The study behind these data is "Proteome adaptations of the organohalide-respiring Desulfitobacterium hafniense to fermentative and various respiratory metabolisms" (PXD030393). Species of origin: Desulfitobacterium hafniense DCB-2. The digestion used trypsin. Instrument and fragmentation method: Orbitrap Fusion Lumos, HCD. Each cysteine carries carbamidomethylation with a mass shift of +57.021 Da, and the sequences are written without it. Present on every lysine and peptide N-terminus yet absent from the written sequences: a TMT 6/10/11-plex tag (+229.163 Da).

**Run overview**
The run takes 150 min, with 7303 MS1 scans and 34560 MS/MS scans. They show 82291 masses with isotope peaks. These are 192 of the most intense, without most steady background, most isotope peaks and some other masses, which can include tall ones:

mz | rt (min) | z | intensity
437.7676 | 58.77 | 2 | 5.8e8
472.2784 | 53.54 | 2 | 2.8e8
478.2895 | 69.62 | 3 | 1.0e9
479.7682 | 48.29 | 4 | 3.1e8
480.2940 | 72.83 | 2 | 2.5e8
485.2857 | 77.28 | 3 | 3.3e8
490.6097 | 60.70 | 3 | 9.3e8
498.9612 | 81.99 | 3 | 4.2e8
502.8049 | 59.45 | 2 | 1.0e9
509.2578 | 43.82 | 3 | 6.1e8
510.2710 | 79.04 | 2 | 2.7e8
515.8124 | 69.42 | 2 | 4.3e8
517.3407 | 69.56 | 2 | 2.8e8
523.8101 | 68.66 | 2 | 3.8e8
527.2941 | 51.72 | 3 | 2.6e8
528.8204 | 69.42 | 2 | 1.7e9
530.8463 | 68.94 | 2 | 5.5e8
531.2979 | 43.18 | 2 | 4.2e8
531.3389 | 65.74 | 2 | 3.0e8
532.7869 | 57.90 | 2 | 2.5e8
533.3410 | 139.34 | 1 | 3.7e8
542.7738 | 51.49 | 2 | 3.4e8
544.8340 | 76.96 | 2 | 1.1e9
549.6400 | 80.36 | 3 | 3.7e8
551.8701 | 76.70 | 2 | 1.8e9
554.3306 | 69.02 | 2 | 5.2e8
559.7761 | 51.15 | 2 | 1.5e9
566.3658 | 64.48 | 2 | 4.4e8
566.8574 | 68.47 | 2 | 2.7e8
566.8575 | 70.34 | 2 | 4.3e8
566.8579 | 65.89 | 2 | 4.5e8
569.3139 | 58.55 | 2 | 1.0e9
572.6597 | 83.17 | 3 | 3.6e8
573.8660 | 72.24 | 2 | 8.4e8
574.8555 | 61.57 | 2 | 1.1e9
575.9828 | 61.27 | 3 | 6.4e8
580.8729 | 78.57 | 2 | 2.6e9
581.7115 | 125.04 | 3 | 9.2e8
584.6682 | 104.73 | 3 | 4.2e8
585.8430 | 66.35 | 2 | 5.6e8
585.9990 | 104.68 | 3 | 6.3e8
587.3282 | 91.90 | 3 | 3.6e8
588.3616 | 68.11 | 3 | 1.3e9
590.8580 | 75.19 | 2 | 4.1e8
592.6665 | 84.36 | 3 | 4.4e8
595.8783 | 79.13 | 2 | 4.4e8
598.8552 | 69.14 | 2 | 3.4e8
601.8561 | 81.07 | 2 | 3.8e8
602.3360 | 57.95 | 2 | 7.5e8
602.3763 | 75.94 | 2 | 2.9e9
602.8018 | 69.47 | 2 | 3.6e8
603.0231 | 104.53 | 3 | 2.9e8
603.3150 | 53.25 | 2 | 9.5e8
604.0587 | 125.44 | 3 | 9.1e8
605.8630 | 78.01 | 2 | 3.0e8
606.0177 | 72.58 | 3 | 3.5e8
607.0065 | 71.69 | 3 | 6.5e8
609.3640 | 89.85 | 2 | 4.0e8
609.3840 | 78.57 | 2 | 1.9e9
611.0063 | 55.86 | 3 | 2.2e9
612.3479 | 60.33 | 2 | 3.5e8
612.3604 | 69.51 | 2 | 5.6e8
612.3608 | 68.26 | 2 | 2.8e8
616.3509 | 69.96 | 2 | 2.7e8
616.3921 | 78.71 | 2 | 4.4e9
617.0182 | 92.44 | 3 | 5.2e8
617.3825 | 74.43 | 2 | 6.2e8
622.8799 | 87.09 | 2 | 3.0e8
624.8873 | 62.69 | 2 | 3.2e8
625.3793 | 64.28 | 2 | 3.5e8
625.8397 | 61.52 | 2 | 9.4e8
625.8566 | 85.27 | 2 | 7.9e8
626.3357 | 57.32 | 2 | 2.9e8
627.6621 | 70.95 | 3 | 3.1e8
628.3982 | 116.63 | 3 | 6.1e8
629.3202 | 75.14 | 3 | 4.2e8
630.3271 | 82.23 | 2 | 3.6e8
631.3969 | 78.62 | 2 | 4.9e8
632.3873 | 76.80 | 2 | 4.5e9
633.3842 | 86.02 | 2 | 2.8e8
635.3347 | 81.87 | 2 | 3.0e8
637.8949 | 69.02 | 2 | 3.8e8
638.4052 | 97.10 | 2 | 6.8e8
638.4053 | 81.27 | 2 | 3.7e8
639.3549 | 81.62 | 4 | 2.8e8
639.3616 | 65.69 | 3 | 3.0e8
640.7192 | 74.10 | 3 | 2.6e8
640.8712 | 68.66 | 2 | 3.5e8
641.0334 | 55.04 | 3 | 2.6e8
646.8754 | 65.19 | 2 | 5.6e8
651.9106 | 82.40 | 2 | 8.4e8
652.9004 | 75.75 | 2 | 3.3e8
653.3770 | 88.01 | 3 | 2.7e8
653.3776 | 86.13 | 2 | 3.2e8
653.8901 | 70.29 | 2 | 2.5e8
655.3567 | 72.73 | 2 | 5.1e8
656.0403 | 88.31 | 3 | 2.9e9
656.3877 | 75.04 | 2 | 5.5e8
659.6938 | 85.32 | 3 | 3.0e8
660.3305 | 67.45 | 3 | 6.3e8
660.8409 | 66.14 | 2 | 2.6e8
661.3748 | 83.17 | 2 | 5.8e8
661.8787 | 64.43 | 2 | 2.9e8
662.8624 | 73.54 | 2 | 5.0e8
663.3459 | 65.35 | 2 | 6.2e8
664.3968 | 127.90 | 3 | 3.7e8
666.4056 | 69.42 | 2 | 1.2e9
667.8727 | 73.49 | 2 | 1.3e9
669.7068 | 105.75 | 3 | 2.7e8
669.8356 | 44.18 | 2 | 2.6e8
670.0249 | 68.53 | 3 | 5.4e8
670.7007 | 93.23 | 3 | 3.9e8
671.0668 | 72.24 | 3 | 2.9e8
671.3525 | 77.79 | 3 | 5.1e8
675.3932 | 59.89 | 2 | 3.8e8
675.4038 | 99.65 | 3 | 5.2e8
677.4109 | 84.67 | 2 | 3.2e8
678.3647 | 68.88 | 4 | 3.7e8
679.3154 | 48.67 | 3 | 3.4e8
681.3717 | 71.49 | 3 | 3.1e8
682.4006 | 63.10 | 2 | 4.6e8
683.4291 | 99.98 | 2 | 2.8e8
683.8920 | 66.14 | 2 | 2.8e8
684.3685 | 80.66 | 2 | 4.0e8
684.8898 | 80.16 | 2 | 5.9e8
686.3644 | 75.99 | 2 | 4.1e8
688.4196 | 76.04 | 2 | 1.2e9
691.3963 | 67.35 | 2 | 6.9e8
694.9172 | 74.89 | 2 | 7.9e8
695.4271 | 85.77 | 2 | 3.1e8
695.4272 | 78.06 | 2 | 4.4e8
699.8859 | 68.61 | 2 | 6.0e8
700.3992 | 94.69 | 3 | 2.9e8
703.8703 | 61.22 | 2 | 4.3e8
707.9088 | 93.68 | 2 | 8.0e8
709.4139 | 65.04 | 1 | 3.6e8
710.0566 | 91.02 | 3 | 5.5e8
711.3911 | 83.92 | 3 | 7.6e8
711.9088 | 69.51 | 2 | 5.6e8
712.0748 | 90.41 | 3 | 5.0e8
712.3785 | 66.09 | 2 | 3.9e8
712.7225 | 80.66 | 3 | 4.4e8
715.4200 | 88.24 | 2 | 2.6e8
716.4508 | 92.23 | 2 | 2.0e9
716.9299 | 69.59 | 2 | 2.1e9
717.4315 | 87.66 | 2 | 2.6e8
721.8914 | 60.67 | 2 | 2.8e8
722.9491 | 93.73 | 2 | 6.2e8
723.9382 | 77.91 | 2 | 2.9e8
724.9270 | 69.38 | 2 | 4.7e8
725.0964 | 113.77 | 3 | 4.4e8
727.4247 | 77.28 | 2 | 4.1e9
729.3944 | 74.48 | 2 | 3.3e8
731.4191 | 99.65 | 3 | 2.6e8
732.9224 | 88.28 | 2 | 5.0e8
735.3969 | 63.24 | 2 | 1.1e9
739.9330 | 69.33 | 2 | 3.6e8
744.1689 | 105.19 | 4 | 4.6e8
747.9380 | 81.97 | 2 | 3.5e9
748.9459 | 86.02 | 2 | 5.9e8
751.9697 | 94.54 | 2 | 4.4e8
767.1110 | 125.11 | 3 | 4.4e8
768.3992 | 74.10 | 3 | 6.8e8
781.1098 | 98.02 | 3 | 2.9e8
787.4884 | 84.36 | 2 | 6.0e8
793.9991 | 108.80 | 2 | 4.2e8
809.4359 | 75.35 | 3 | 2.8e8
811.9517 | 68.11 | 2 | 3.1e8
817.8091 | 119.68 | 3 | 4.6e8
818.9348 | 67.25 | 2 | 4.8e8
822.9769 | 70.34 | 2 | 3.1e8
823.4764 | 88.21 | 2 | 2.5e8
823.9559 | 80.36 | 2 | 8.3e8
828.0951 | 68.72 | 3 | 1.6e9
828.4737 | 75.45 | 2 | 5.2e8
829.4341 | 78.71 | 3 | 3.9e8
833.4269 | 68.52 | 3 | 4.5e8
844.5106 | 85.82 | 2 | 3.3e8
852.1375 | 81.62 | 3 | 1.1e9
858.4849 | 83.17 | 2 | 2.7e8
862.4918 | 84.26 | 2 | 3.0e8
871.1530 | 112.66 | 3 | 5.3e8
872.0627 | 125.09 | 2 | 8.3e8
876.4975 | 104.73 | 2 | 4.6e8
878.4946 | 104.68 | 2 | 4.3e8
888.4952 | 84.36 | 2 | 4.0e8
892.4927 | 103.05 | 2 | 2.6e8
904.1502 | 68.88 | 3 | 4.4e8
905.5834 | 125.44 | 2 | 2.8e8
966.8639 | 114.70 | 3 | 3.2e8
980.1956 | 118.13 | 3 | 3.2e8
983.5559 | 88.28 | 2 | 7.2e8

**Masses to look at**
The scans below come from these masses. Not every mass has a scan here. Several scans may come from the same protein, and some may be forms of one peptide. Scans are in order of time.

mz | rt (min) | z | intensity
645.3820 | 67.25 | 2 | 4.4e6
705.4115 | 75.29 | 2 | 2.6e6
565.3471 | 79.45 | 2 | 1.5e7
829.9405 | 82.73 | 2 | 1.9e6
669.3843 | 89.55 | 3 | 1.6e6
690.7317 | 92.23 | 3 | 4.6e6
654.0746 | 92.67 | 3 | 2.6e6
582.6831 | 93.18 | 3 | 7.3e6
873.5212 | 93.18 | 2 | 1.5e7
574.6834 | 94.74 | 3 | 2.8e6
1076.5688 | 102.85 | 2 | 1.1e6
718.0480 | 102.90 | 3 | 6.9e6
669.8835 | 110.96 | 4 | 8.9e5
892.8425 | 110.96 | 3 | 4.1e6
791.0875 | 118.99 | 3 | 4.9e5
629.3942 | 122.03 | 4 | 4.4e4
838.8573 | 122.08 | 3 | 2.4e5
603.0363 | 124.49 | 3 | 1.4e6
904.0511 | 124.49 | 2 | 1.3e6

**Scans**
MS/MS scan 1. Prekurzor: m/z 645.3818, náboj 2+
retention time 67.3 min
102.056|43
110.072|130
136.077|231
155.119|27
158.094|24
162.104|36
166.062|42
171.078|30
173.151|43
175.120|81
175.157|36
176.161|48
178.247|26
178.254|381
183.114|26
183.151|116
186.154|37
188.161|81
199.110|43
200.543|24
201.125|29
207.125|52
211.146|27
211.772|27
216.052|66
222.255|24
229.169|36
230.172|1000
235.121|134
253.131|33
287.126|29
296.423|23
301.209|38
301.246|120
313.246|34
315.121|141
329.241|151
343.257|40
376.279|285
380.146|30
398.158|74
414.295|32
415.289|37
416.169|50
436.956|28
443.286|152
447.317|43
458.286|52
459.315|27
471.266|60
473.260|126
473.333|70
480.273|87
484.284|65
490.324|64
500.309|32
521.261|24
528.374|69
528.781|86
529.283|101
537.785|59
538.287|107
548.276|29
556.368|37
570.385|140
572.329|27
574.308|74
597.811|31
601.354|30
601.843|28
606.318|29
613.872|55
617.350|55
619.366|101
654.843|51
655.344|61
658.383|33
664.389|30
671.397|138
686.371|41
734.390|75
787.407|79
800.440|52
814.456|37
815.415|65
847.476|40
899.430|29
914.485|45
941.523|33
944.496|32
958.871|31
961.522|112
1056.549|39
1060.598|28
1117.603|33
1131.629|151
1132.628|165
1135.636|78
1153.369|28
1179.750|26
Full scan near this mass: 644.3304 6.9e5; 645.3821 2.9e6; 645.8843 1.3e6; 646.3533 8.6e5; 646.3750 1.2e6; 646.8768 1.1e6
Top candidate: VNIDENK (fairly confident, 85%); or VNLDENK (doubtful, 15%)
The sequence fits with Ile and with Leu.
Protein: Thioredoxin domain protein (Dhaf_0850, B8FX27)
Identified fragments under the best match: y1 at 376.279, y2 at 490.324, y3 at 619.366, y4 at 734.390, y5 at 847.476, y6 at 961.522, b1 at 329.241, b2 at 443.286, b3 at 556.368, b4 at 671.397, b5 at 800.440, b6 at 914.485, y3-H2O at 601.354, y6-NH3 at 944.496, a1 at 301.246, a2 at 415.289, a3 at 528.374, E immonium at 102.056, intact tag at 230.172

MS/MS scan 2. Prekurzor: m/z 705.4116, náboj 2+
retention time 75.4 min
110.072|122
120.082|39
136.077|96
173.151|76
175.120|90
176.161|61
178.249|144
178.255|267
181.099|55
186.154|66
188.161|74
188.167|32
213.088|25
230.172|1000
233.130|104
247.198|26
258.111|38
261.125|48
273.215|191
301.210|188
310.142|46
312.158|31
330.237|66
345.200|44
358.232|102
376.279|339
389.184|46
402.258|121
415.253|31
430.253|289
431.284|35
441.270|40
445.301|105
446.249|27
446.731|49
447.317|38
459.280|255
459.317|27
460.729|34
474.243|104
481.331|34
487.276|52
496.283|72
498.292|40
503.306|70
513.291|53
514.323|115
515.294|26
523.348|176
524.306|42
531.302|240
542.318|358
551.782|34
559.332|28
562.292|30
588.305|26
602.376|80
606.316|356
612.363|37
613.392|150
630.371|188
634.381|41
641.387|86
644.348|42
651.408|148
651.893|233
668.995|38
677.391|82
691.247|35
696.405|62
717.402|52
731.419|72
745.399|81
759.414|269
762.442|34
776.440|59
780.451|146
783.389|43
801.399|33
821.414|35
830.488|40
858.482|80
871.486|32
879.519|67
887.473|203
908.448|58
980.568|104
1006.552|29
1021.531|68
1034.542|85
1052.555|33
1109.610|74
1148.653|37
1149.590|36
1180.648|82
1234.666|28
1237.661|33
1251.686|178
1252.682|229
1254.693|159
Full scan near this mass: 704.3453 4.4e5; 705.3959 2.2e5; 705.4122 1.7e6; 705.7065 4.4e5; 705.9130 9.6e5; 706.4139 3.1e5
Top candidate: AETVEQFK (confident, 99%)
Protein: Uncharacterized protein (Dhaf_2712, B8FWC6)
Identified fragments: y1 at 376.279, y2 at 523.348, y3 at 651.408, y4 at 780.451, y5 at 879.519, y6 at 980.568, y7 at 1109.610, b1 at 301.210, b2 at 430.253, b3 at 531.302, b4 at 630.371, b5 at 759.414, b6 at 887.473, b7 at 1034.542, y3-NH3 at 634.381, y4-H2O at 762.442, b3-H2O at 513.291, b4-H2O at 612.363, a1 at 273.215, a2 at 402.258, a3 at 503.306, a4 at 602.376, a5 at 731.419, a7 at 1006.552, p-H2O++ at 696.405, F immonium at 120.082, intact tag at 230.172

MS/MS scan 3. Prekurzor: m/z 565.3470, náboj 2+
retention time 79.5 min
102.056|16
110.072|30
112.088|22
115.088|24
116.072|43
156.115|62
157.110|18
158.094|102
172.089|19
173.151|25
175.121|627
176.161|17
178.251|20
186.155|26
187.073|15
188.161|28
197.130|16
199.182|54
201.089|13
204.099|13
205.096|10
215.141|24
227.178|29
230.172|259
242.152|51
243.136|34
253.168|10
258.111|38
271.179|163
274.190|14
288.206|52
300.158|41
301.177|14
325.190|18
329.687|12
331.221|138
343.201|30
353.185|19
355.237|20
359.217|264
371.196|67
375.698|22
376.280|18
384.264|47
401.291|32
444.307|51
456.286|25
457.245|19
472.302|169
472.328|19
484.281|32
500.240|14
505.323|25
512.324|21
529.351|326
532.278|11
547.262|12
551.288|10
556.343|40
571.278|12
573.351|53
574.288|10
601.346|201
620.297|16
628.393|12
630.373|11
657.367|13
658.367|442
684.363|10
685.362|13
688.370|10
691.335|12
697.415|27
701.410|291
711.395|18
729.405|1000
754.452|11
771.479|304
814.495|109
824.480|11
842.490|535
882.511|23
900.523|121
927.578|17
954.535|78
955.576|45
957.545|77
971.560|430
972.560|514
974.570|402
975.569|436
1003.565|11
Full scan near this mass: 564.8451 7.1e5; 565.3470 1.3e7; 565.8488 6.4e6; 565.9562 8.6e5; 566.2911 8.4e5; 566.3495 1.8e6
Top candidate: ELEGALIR (confident, 99%)
Protein: Chromosomal replication initiator protein DnaA (dnaA, B8FXW6)
Identified fragments: y1 at 175.121, y2 at 288.206, y3 at 401.291, y4 at 472.328, y5 at 529.351, y7 at 771.479, b1 at 359.217, b2 at 472.302, b3 at 601.346, b4 at 658.367, b5 at 729.405, b6 at 842.490, b7 at 955.576, y1-H2O at 157.110, y1-NH3 at 158.094, y2-NH3 at 271.179, y3-NH3 at 384.264, y5-NH3 at 512.324, y7-NH3 at 754.452, b5-H2O at 711.395, b6-H2O at 824.480, a1 at 331.221, a2 at 444.307, a3 at 573.351, a4 at 630.373, a5 at 701.410, a6 at 814.495, a7 at 927.578, p-H2O++ at 556.343, int EG at 187.073, int LI-CO at 199.182, int LE-CO at 215.141, int LI at 227.178, int GAL at 242.152, int LE at 243.136, int EGA at 258.111, int LEG at 300.158, int GALI at 355.237, int LEGA at 371.196, E immonium at 102.056, R-NH3 immonium at 112.088, intact tag at 230.172

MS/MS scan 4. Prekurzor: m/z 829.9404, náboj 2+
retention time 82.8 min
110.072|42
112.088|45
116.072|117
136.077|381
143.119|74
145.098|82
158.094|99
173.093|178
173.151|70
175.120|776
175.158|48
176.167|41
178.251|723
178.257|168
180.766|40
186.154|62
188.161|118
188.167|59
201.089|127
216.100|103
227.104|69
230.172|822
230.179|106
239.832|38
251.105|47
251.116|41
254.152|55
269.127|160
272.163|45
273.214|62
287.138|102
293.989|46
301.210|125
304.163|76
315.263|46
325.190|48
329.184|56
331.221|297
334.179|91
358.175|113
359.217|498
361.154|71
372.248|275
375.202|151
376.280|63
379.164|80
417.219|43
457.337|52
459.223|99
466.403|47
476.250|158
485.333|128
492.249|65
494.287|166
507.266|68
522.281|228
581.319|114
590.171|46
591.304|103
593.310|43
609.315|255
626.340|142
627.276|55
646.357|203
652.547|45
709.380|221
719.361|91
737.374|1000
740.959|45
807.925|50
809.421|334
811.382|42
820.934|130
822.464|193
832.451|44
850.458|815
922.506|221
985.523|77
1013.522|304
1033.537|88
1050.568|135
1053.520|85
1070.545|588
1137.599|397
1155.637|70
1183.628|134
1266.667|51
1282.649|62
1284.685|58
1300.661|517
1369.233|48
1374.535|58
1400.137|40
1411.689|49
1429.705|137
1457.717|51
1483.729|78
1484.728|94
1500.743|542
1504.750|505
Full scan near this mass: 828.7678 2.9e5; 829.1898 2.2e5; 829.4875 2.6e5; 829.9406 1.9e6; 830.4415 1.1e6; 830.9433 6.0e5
Top candidate: EYSQLYGITAER (confident, 99%)
Protein: Aspartate carbamoyltransferase catalytic subunit (pyrB, B8FT13)
Identified fragments: y1 at 175.120, y2 at 304.163, y3 at 375.202, y4 at 476.250, y6 at 646.357, y7 at 809.421, y8 at 922.506, y9 at 1050.568, y10 at 1137.599, y11 at 1300.661, b1 at 359.217, b2 at 522.281, b3 at 609.315, b4 at 737.374, b5 at 850.458, b6 at 1013.522, b7 at 1070.545, b8 at 1183.628, b9 at 1284.685, y1-NH3 at 158.094, y2-NH3 at 287.138, y3-NH3 at 358.175, y4-NH3 at 459.223, y9-NH3 at 1033.537, y11-H2O at 1282.649, b3-H2O at 591.304, b4-H2O at 719.361, b5-H2O at 832.451, b7-NH3 at 1053.520, b9-H2O at 1266.667, a1 at 331.221, a2 at 494.287, a3 at 581.319, a4 at 709.380, a5 at 822.464, a6 at 985.523, a8 at 1155.637, p-H2O++ at 820.934, int TA-CO at 145.098, int TA at 173.093, int AE at 201.089, int SQ at 216.100, int YS at 251.105, int GIT-H2O at 254.152, int GIT at 272.163, int SQL at 329.184, int LYG at 334.179, int YSQ-H2O at 361.154, int YSQ at 379.164, int YSQL at 492.249, R-NH3 immonium at 112.088, Y immonium at 136.077, intact tag at 230.172

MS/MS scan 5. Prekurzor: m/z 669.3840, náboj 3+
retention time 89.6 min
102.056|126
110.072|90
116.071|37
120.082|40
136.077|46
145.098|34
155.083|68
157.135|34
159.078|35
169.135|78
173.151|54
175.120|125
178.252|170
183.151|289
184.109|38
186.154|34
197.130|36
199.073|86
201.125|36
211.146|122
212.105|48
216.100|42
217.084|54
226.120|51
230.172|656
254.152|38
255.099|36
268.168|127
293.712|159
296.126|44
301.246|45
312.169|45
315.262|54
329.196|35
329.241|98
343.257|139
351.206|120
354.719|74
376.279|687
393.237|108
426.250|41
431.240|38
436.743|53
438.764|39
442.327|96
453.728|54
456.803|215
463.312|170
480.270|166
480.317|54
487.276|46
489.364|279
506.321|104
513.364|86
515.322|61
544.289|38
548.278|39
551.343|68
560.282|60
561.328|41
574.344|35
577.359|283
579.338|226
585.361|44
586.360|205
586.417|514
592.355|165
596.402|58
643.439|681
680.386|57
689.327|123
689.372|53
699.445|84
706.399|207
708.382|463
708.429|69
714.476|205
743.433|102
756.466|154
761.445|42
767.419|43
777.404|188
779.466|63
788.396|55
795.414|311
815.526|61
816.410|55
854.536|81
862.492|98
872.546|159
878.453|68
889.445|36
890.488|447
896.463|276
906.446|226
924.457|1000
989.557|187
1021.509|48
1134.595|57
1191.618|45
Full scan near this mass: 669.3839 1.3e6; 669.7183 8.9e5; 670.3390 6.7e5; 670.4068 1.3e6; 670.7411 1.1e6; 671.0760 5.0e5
Top candidate: YSVESEPLGTAGPLK (confident, 99%)
Protein: Nucleotidyl transferase (Dhaf_0885, B8FX62)
Identified fragments: y1 at 376.279, y2 at 489.364, y3 at 586.417, y3++ at 293.712, y4 at 643.439, y5 at 714.476, y6 at 815.526, y7 at 872.546, b1 at 393.237, b2 at 480.270, b3 at 579.338, b4 at 708.382, b5 at 795.414, b6 at 924.457, b7 at 1021.509, b8 at 1134.595, b9 at 1191.618, y7-H2O at 854.536, b3-H2O at 561.328, b5-H2O at 777.404, b6-H2O at 906.446, a3 at 551.343, a4 at 680.386, a5 at 767.419, a6 at 896.463, int GP at 155.083, int GT at 159.078, int PL-CO at 183.151, int ES-H2O at 199.073, int PL at 211.146, int ES at 217.084, int AGP at 226.120, int PLG at 268.168, E immonium at 102.056, Y immonium at 136.077, intact tag at 230.172
Probably co-isolated: WVALGM(ox)TNTVEEAANR (3+, m/z 669.68): y1 at 175.120, y4 at 431.240, b2 at 515.322, y5 at 560.282, b3 at 586.360, y6 at 689.327, b4 at 699.445, b5 at 756.466, y7 at 788.396, y8 at 889.445

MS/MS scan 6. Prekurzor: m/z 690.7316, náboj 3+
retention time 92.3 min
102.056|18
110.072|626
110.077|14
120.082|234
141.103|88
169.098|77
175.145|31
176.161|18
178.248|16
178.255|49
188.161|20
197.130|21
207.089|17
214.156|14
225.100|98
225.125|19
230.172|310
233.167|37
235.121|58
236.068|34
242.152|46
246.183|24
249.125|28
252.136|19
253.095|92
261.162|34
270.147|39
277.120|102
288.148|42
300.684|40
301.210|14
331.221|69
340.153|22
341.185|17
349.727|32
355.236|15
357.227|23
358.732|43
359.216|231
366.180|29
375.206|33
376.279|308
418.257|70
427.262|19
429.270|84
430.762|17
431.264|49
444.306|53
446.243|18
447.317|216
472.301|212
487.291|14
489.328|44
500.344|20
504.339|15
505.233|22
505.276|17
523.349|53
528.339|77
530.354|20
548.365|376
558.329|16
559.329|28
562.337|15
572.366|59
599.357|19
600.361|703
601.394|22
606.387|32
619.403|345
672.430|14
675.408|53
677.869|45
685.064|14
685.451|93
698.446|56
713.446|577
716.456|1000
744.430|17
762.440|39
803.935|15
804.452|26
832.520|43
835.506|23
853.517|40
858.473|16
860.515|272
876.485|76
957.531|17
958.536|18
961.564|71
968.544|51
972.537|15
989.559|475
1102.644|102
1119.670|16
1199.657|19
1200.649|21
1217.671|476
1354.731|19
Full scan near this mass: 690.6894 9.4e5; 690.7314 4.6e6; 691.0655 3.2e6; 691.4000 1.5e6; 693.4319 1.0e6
Top candidate: EIQIFEIDHPATAK (confident, 99%)
Protein: S-adenosyl-L-methionine-dependent methyltransferase (Dhaf_1131, B8FZW7)
Identified fragments: y1 at 376.279, y2 at 447.317, y3 at 548.365, y4 at 619.403, y5 at 716.456, y5++ at 358.732, y6 at 853.517, y6++ at 427.262, y7 at 968.544, b1 at 359.216, b2 at 472.301, b3 at 600.361, b4 at 713.446, b5 at 860.515, b6 at 989.559, b7 at 1102.644, b8 at 1217.671, b9 at 1354.731, b9++ at 677.869, y3-H2O at 530.354, y4-H2O at 601.394, y5-H2O at 698.446, y5-H2O++ at 349.727, y6-H2O at 835.506, y6-H2O++ at 418.257, b6-NH3 at 972.537, b8-H2O at 1199.657, b8-NH3 at 1200.649, a1 at 331.221, a2 at 444.306, a3 at 572.366, a4 at 685.451, a5 at 832.520, a6 at 961.564, int PA-CO at 141.103, int PA at 169.098, int IQ-CO at 214.156, int DH-CO at 225.100, int IF-CO at 233.167, int HP at 235.121, int IQ at 242.152, int FE-CO at 249.125, int PAT-H2O at 252.136, int DH at 253.095, int IF at 261.162, int PAT at 270.147, int FE at 277.120, int PATA at 341.185, int IQI at 355.236, int IDH at 366.180, int FEID at 505.233, E immonium at 102.056, H immonium at 110.072, F immonium at 120.082, intact tag at 230.172

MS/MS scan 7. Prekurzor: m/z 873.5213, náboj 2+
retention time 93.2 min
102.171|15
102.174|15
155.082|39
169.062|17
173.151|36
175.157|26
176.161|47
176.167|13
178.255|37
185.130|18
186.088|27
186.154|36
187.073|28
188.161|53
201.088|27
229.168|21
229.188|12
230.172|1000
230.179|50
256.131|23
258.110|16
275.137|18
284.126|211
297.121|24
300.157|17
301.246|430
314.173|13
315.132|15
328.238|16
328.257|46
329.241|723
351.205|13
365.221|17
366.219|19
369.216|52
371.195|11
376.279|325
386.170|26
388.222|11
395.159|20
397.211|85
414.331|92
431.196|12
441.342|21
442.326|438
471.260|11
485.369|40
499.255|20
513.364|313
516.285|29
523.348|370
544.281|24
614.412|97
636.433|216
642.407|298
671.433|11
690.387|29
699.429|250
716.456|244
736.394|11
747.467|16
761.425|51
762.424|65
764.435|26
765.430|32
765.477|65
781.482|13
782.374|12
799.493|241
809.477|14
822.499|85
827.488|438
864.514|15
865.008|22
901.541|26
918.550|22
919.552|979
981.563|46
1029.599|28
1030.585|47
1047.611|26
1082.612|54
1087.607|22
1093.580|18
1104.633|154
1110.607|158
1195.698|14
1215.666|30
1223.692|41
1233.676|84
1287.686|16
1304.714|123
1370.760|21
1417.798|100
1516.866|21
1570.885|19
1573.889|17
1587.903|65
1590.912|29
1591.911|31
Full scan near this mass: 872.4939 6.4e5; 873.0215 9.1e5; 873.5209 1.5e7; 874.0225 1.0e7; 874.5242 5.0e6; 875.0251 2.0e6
Top candidate: VIAEGQPGEIFK (confident, 99%)
Protein: Branched-chain-amino-acid aminotransferase (ilvE, B8FU94)
Identified fragments: y1 at 376.279, y2 at 523.348, y3 at 636.433, y4 at 765.477, y5 at 822.499, y6 at 919.552, y7 at 1047.611, y8 at 1104.633, y9 at 1233.676, y10 at 1304.714, y11 at 1417.798, b1 at 329.241, b2 at 442.326, b3 at 513.364, b4 at 642.407, b5 at 699.429, b6 at 827.488, b8 at 981.563, b9 at 1110.607, b10 at 1223.692, b11 at 1370.760, y4-H2O at 747.467, y6-H2O at 901.541, y7-H2O at 1029.599, y7-NH3 at 1030.585, y8-NH3 at 1087.607, y9-H2O at 1215.666, y10-NH3 at 1287.686, b6-H2O at 809.477, b9-NH3 at 1093.580, a1 at 301.246, a2 at 414.331, a3 at 485.369, a4 at 614.412, a5 at 671.433, a6 at 799.493, a9 at 1082.612, a10 at 1195.698, p-H2O++ at 864.514, p-NH3++ at 865.008, int PG at 155.082, int EG-H2O at 169.062, int IA at 185.130, int GQ at 186.088, int EG at 187.073, int AE at 201.088, int AEG at 258.110, int PGE at 284.126, int EGQ-H2O at 297.121, int GEI at 300.157, int IAE at 314.173, int EGQ at 315.132, int IAEG at 371.195, int AEGQ at 386.170, int PGEI at 397.211, int PGEIF at 544.281, intact tag at 230.172

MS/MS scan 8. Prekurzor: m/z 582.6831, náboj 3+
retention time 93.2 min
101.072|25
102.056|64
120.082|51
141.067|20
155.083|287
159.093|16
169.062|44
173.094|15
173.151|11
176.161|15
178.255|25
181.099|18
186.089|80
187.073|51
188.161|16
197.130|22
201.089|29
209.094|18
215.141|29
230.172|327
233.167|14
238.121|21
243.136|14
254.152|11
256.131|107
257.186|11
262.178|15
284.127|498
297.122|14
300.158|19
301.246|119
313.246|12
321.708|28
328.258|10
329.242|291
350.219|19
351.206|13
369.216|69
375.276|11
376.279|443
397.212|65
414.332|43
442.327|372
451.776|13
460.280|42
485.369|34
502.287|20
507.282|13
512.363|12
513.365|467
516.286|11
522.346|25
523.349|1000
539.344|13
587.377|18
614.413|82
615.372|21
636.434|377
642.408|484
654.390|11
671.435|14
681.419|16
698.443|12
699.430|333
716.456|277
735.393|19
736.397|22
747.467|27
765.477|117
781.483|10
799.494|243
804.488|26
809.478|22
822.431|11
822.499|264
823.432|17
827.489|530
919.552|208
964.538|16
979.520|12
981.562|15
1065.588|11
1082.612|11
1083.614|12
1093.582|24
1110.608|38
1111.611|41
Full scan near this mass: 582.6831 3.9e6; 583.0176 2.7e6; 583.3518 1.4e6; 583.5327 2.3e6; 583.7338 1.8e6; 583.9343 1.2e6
The same neutral mass as scan 7, in a different charge state and at about the same time. Shared peaks include that scan's b8, b9, y1, y2, y3, y4, y5 and y6.
Top candidate: VIAEGQPGEIFK (confident, 99%)
Protein: Branched-chain-amino-acid aminotransferase (ilvE, B8FU94)
Identified fragments: y1 at 376.279, y2 at 523.349, y2++ at 262.178, y3 at 636.434, y4 at 765.477, y5 at 822.499, y6 at 919.552, y6++ at 460.280, b1 at 329.242, b2 at 442.327, b3 at 513.365, b4 at 642.408, b5 at 699.430, b6 at 827.489, b8 at 981.562, b9 at 1110.608, y4-H2O at 747.467, y5-H2O at 804.488, b5-H2O at 681.419, b6-H2O at 809.478, b8-NH3 at 964.538, b9-NH3 at 1093.582, a1 at 301.246, a2 at 414.332, a3 at 485.369, a4 at 614.413, a5 at 671.435, a6 at 799.494, a9 at 1082.612, int PG at 155.083, int EG-H2O at 169.062, int AE-CO at 173.094, int GQ at 186.089, int EG at 187.073, int AE at 201.089, int EI-CO at 215.141, int EI at 243.136, int PGE at 284.127, int GEI at 300.158, int PGEI at 397.212, Q immonium at 101.072, E immonium at 102.056, F immonium at 120.082, intact tag at 230.172, a9 iso1 at 1083.614, b9 iso1 at 1111.611

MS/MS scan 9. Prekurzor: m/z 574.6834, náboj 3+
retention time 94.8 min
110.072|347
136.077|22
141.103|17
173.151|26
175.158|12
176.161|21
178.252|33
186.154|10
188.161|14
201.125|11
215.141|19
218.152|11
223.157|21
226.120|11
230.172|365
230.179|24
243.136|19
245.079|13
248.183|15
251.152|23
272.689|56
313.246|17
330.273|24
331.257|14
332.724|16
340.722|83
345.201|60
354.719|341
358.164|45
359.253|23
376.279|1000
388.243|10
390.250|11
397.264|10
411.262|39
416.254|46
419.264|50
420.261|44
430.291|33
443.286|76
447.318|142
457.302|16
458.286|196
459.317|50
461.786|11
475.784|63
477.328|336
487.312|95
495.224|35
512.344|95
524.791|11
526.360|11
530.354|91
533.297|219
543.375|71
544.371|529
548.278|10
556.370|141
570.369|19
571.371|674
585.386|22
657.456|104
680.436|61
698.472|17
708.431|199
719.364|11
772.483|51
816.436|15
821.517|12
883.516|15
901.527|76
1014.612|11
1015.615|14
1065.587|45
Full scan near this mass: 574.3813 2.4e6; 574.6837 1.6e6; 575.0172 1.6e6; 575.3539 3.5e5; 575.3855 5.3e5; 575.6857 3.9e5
Top candidate: DLLHIEDLPAK (confident, 99%)
Protein: Aspartate carbamoyltransferase catalytic subunit (pyrB, B8FT13)
Identified fragments: y1 at 376.279, y2 at 447.318, y3 at 544.371, y3++ at 272.689, y4 at 657.456, y5 at 772.483, y6 at 901.527, y7 at 1014.612, b1 at 345.201, b2 at 458.286, b3 at 571.371, b4 at 708.431, b4++ at 354.719, b5 at 821.517, b5++ at 411.262, b6++ at 475.784, b7 at 1065.587, b7++ at 533.297, y1-NH3 at 359.253, y3-H2O at 526.360, y6-H2O at 883.516, a2 at 430.291, a3 at 543.375, a4 at 680.436, int IE-CO at 215.141, int LH-CO at 223.157, int IE at 243.136, int ED at 245.079, int LH at 251.152, int IED at 358.164, int HIED at 495.224, H immonium at 110.072, intact tag at 230.172, y7 iso1 at 1015.615

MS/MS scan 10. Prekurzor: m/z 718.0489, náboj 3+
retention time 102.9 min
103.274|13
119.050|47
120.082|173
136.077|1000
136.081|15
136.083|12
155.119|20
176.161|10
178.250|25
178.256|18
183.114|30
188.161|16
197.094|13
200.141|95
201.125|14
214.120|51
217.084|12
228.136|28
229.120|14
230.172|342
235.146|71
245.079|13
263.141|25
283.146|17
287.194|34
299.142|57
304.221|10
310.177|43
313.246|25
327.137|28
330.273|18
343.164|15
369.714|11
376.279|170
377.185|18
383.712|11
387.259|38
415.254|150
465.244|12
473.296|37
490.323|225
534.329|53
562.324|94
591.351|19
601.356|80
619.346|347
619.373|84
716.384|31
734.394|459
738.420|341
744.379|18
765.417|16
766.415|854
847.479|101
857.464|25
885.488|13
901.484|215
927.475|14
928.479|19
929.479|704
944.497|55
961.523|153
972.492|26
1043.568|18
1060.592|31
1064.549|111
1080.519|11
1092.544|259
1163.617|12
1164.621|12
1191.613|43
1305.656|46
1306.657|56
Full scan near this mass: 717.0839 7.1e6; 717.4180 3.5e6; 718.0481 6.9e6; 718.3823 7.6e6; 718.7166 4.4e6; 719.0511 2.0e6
Against scan 1, the neutral mass is about 862.38 Da heavier. The peaks in common include that scan's y1, y2, y3, y4, y5 and y6. Shifted by that mass: that scan's b1 to 1191.613 (b8 here), b2 to 1305.656 (b9 here).
Top candidate: GQFGFYYVNIDENK (confident, 99%)
Protein: Thioredoxin domain protein (Dhaf_0850, B8FX27)
Identified fragments: y1 at 376.279, y2 at 490.323, y3 at 619.373, y4 at 734.394, y5 at 847.479, y6 at 961.523, y7 at 1060.592, b1 at 287.194, b2 at 415.254, b3 at 562.324, b4 at 619.346, b5 at 766.415, b6 at 929.479, b7 at 1092.544, b8 at 1191.613, b9 at 1305.656, y2-NH3 at 473.296, y3-H2O at 601.356, y4-H2O at 716.384, y6-NH3 at 944.497, y7-NH3 at 1043.568, a2 at 387.259, a3 at 534.329, a4 at 591.351, a5 at 738.420, a6 at 901.484, a7 at 1064.549, a8 at 1163.617, int NI-CO at 200.141, int ID-CO at 201.125, int VN at 214.120, int DE-CO at 217.084, int NI at 228.136, int ID at 229.120, int YV-CO at 235.146, int DE at 245.079, int YV at 263.141, int YY-CO at 299.142, int YY at 327.137, int NID at 343.164, int YVN at 377.185, F immonium at 120.082, Y immonium at 136.077, intact tag at 230.172, a8 iso1 at 1164.621, b9 iso1 at 1306.657

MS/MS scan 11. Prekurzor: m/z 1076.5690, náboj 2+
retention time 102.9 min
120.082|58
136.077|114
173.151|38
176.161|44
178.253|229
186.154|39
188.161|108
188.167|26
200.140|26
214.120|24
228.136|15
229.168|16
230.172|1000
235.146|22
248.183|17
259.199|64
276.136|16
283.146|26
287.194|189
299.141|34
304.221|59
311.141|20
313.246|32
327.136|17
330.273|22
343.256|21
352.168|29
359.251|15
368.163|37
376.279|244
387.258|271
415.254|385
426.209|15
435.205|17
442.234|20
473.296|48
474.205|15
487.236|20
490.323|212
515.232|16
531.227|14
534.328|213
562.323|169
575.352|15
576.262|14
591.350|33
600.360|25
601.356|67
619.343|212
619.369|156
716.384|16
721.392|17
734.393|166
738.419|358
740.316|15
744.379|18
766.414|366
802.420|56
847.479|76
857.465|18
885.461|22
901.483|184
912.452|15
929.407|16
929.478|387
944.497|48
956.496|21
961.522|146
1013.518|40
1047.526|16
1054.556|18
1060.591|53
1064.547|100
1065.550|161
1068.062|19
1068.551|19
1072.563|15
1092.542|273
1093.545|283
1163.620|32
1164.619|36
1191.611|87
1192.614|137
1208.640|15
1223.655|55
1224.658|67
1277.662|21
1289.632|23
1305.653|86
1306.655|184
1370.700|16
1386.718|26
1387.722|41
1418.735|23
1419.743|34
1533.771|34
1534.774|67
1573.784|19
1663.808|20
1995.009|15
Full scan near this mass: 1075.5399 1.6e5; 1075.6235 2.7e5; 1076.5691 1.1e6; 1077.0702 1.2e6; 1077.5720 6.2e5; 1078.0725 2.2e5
The same neutral mass as scan 10, at another charge and at about the same time. Recurring here: scan 10's b9, y1, y2, y3, y4, y5, y6 and y7.
Top candidate: GQFGFYYVNIDENK (confident, 99%)
Protein: Thioredoxin domain protein (Dhaf_0850, B8FX27)
Identified fragments: y1 at 376.279, y2 at 490.323, y3 at 619.369, y4 at 734.393, y5 at 847.479, y6 at 961.522, y7 at 1060.591, y8 at 1223.655, y9 at 1386.718, b1 at 287.194, b2 at 415.254, b3 at 562.323, b4 at 619.343, b5 at 766.414, b6 at 929.478, b7 at 1092.542, b8 at 1191.611, b9 at 1305.653, b10 at 1418.735, b11 at 1533.771, y1-NH3 at 359.251, y2-NH3 at 473.296, y3-H2O at 601.356, y4-H2O at 716.384, y6-NH3 at 944.497, y11-NH3 at 1573.784, b6-NH3 at 912.452, a1 at 259.199, a2 at 387.258, a3 at 534.328, a4 at 591.350, a5 at 738.419, a6 at 901.483, a7 at 1064.547, a8 at 1163.620, a9 at 1277.662, p-NH3++ at 1068.062, int NI-CO at 200.140, int VN at 214.120, int NI at 228.136, int QF at 276.136, int FY-CO at 283.146, int YY-CO at 299.141, int FY at 311.141, int YY at 327.136, int FGF at 352.168, int GFY at 368.163, int VNID at 442.234, int FYY at 474.205, int FGFY at 515.232, int GFYY at 531.227, F immonium at 120.082, Y immonium at 136.077, intact tag at 230.172, b7 iso1 at 1093.545, a8 iso1 at 1164.619, y8 iso1 at 1224.658, y9 iso1 at 1387.722, b10 iso1 at 1419.743

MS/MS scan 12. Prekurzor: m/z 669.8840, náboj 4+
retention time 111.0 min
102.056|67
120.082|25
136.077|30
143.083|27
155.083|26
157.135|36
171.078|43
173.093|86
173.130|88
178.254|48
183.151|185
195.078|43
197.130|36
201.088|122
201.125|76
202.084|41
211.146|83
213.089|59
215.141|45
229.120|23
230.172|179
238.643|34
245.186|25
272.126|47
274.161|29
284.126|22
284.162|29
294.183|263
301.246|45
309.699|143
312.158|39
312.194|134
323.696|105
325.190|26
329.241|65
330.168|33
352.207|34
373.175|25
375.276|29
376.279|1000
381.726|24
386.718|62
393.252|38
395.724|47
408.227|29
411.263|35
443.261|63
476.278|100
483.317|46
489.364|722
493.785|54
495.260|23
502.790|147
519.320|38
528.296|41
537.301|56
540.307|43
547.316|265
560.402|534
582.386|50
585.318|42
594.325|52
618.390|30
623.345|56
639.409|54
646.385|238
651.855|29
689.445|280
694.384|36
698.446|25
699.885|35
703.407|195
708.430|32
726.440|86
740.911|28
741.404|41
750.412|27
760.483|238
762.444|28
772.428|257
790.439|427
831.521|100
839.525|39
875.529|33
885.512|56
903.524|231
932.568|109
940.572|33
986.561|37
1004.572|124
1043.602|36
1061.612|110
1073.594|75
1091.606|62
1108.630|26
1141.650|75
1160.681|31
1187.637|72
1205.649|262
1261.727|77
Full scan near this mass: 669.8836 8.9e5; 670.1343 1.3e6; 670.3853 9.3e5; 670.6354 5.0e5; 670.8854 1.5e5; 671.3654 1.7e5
Top candidate: VM(ox)AVGSLTSNPITVETAAEALK (confident, 99%)
Protein: Chromosomal replication initiator protein DnaA (dnaA, B8FXW6)
Identified fragments: y1 at 376.279, y2 at 489.364, y2++ at 245.186, y3 at 560.402, y4 at 689.445, y5 at 760.483, y6 at 831.521, y7 at 932.568, y8 at 1061.612, y9 at 1160.681, y10 at 1261.727, b1 at 329.241, b2 at 476.278, b3 at 547.316, b4 at 646.385, b5 at 703.407, b6 at 790.439, b7 at 903.524, b8 at 1004.572, b9 at 1091.606, b10 at 1205.649, y8-H2O at 1043.602, b3-CH4SO at 483.317, b4-CH4SO at 582.386, b5-CH4SO at 639.409, b6-CH4SO at 726.440, b6-H2O at 772.428, b7-CH4SO at 839.525, b7-H2O at 885.512, b8-CH4SO at 940.572, b8-H2O at 986.561, b9-H2O at 1073.594, b10-CH4SO at 1141.650, b10-H2O at 1187.637, a1 at 301.246, a3 at 519.320, a4 at 618.390, a6 at 762.444, a7 at 875.529, int AA at 143.083, int TA-H2O at 155.083, int TA at 173.093, int SL-CO at 173.130, int PI-CO at 183.151, int LT-H2O at 197.130, int AE at 201.088, int SL at 201.125, int SN at 202.084, int PI at 211.146, int LT at 215.141, int VE at 229.120, int AAE at 272.126, int PIT-H2O at 294.183, int TVE-H2O at 312.158, int PIT at 312.194, int NPI at 325.190, int TVE at 330.168, int ETAA at 373.175, int PITV at 411.263, int PITVE at 540.307, E immonium at 102.056, intact tag at 230.172

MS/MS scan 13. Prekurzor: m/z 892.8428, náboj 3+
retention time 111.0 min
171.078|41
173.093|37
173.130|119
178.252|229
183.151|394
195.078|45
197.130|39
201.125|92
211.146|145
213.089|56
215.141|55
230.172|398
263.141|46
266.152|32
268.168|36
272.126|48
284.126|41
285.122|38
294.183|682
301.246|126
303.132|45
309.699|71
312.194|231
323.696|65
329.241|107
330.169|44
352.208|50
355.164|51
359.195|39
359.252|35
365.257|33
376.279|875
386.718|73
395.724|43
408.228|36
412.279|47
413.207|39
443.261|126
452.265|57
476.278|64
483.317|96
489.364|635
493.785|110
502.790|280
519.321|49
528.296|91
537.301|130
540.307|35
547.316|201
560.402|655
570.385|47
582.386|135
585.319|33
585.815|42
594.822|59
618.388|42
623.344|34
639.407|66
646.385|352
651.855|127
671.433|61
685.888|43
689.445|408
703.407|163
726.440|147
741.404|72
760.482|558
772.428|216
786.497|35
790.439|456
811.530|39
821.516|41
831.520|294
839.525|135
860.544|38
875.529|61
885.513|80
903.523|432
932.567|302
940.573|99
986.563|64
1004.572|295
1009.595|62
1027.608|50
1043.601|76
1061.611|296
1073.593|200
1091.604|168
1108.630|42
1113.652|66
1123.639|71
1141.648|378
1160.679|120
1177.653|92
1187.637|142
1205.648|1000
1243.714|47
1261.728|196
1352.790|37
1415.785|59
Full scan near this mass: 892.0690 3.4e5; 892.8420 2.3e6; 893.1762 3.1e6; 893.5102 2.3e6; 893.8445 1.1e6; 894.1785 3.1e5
Same neutral mass as scan 12, in a different charge state and at about the same time. Recurring here: scan 12's y3, y4, y5, y6, y7, y8, y9 and y10.
Top candidate: VM(ox)AVGSLTSNPITVETAAEALK (confident, 99%)
Protein: Chromosomal replication initiator protein DnaA (dnaA, B8FXW6)
Identified fragments: y1 at 376.279, y2 at 489.364, y3 at 560.402, y4 at 689.445, y5 at 760.482, y6 at 831.520, y7 at 932.567, y8 at 1061.611, y9 at 1160.679, y10 at 1261.728, b1 at 329.241, b2 at 476.278, b3 at 547.316, b4 at 646.385, b5 at 703.407, b6 at 790.439, b7 at 903.523, b8 at 1004.572, b9 at 1091.604, b10 at 1205.648, b12 at 1415.785, y1-NH3 at 359.252, y4-H2O at 671.433, y8-H2O at 1043.601, y10-H2O at 1243.714, b2-CH4SO at 412.279, b3-CH4SO at 483.317, b4-CH4SO at 582.386, b5-CH4SO at 639.407, b6-CH4SO at 726.440, b6-H2O at 772.428, b7-CH4SO at 839.525, b7-H2O at 885.513, b8-CH4SO at 940.573, b8-H2O at 986.563, b9-CH4SO at 1027.608, b9-H2O at 1073.593, b10-CH4SO at 1141.648, b10-H2O at 1187.637, a1 at 301.246, a3 at 519.321, a4 at 618.388, a7 at 875.529, a10 at 1177.653, int TA at 173.093, int SL-CO at 173.130, int PI-CO at 183.151, int LT-H2O at 197.130, int SL at 201.125, int PI at 211.146, int LT at 215.141, int AAE at 272.126, int TSN-H2O at 285.122, int PIT-H2O at 294.183, int TSN at 303.132, int PIT at 312.194, int TVE at 330.169, int GSLT at 359.195, int PITVE at 540.307, intact tag at 230.172

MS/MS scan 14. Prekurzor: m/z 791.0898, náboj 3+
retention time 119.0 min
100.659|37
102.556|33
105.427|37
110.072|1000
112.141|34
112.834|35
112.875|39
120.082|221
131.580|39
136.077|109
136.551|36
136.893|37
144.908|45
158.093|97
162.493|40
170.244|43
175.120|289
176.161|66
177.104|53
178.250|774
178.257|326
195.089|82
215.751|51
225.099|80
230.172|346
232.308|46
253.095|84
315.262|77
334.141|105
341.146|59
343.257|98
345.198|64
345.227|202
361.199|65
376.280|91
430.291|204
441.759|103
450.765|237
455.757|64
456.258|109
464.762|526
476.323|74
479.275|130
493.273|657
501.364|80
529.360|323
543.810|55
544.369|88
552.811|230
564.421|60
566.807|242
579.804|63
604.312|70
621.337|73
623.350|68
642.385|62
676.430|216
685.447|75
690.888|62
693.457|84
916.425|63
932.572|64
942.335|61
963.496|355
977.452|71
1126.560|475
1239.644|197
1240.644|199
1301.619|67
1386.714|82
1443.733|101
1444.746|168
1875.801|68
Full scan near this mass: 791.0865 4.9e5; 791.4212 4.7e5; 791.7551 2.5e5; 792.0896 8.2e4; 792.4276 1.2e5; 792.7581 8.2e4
Top candidate: ISVFDHGFLYGDGIFEGIR (confident, 99%)
Protein: Branched-chain-amino-acid aminotransferase (ilvE, B8FU94)
Identified fragments: y1 at 175.120, y3 at 345.227, y5 at 621.337, y9 at 963.496, y10 at 1126.560, y11 at 1239.644, y12 at 1386.714, y13 at 1443.733, b1 at 343.257, b2 at 430.291, b3 at 529.360, b4 at 676.430, b6++ at 464.762, b7++ at 493.273, b8++ at 566.807, b9++ at 623.350, y1-NH3 at 158.093, y4-H2O at 456.258, y5-NH3 at 604.312, b6-H2O++ at 455.757, a1 at 315.262, a3 at 501.364, int HG at 195.089, int DH-CO at 225.099, int DH at 253.095, int FEG at 334.141, H immonium at 110.072, F immonium at 120.082, Y immonium at 136.077, intact tag at 230.172, y11 iso1 at 1240.644, y13 iso1 at 1444.746

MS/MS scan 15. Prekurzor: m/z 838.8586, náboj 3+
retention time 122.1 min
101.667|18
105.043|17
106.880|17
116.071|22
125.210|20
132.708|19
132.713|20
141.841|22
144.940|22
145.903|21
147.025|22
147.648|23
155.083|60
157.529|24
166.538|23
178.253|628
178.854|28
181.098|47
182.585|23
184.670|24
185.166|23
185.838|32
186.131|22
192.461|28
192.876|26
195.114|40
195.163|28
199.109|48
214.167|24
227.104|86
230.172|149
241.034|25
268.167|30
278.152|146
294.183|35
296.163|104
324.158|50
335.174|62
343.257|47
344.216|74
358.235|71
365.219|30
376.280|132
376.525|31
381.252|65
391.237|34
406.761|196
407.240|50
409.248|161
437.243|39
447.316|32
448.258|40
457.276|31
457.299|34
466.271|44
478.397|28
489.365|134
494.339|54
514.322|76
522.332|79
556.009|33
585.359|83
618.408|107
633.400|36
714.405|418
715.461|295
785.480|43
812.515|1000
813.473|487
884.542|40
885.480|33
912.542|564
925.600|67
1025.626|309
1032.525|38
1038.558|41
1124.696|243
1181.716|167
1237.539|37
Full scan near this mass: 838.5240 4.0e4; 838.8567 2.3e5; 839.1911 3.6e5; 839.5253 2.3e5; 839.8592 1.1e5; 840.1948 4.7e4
Top candidate: NLGAEVVLVGPPTLLPPEIK (confident, 99%)
Protein: Aspartate carbamoyltransferase catalytic subunit (pyrB, B8FT13)
Identified fragments: y1 at 376.280, y2 at 489.365, y3 at 618.408, y4 at 715.461, y4++ at 358.235, y5 at 812.515, y5++ at 406.761, y6 at 925.600, b1 at 344.216, b2 at 457.299, b3 at 514.322, b4 at 585.359, b5 at 714.405, b6 at 813.473, b7 at 912.542, b8 at 1025.626, b9 at 1124.696, b10 at 1181.716, a6 at 785.480, a7 at 884.542, int GP at 155.083, int PT-H2O at 181.098, int PP at 195.114, int PT at 199.109, int PE at 227.104, int PPT-H2O at 278.152, int PPT at 296.163, int PPE at 324.158, int PPTL at 409.248, int LPPE at 437.243, int PPTLL at 522.332, intact tag at 230.172

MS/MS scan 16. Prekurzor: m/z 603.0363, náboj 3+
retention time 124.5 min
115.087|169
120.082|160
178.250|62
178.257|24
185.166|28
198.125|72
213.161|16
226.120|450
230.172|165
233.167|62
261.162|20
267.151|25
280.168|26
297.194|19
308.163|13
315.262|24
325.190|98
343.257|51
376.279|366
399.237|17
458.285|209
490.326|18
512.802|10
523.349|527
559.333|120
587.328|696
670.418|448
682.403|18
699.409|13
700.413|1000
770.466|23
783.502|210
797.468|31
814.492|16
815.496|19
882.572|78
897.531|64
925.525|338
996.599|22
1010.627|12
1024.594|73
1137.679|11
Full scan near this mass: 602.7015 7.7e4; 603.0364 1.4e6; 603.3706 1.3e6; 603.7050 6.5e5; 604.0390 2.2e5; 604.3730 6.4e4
Top candidate: LDEIPQVLFFK (confident, 99%)
Protein: Thioredoxin domain protein (Dhaf_0850, B8FX27)
Identified fragments: y1 at 376.279, y2 at 523.349, y3 at 670.418, y4 at 783.502, y5 at 882.572, y6 at 1010.627, b1 at 343.257, b2 at 458.285, b3 at 587.328, b4 at 700.413, b5 at 797.468, b6 at 925.525, b7 at 1024.594, b8 at 1137.679, b4-H2O at 682.403, a1 at 315.262, a3 at 559.333, a6 at 897.531, a7 at 996.599, int VL-CO at 185.166, int PQ-CO at 198.125, int VL at 213.161, int PQ at 226.120, int LF-CO at 233.167, int LF at 261.162, int PQV at 325.190, F immonium at 120.082, intact tag at 230.172

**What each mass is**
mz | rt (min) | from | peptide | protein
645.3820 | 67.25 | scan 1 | VNIDENK | Thioredoxin domain protein (B8FX27)
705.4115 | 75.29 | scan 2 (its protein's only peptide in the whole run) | AETVEQFK | Uncharacterized protein (B8FWC6) (rests on one peptide)
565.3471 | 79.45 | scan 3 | ELEGALIR | dnaA
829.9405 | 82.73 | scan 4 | EYSQLYGITAER | pyrB
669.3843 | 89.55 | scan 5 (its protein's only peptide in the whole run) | YSVESEPLGTAGPLK | Nucleotidyl transferase (B8FX62) (rests on one peptide)
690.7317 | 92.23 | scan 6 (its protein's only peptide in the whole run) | EIQIFEIDHPATAK | S-adenosyl-L-methionine-dependent methyltransferase (B8FZW7) (rests on one peptide)
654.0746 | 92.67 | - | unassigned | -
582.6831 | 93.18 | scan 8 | VIAEGQPGEIFK | ilvE
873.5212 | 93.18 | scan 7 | VIAEGQPGEIFK | ilvE
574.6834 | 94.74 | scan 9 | DLLHIEDLPAK | pyrB
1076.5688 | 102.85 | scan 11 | GQFGFYYVNIDENK | Thioredoxin domain protein (B8FX27)
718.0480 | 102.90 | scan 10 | GQFGFYYVNIDENK | Thioredoxin domain protein (B8FX27)
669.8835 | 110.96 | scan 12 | VM(ox)AVGSLTSNPITVETAAEALK | dnaA
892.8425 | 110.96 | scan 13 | VM(ox)AVGSLTSNPITVETAAEALK | dnaA
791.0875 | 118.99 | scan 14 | ISVFDHGFLYGDGIFEGIR | ilvE
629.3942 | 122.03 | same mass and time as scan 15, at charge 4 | NLGAEVVLVGPPTLLPPEIK | pyrB
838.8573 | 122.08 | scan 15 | NLGAEVVLVGPPTLLPPEIK | pyrB
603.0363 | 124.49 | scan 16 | LDEIPQVLFFK | Thioredoxin domain protein (B8FX27)
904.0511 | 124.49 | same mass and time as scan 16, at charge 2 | LDEIPQVLFFK | Thioredoxin domain protein (B8FX27)

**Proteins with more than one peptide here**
- Scans 1, 10, 11 and 16: 3 peptides of Thioredoxin domain protein (Dhaf_0850, B8FX27). These scans cover residues 50-63 and 71-81 of its 110 residues.
- Scans 3, 12 and 13: 2 peptides of Chromosomal replication initiator protein DnaA (dnaA, B8FXW6). These scans cover residues 315-344 of its 449 residues.
- Scans 4, 9 and 15: 3 peptides of Aspartate carbamoyltransferase catalytic subunit (pyrB, B8FT13). These scans cover residues 7-17, 180-199 and 239-250 of its 312 residues.
- Scans 7, 8 and 14: 2 peptides of Branched-chain-amino-acid aminotransferase (ilvE, B8FU94). These scans cover residues 19-37 and 262-273 of its 293 residues.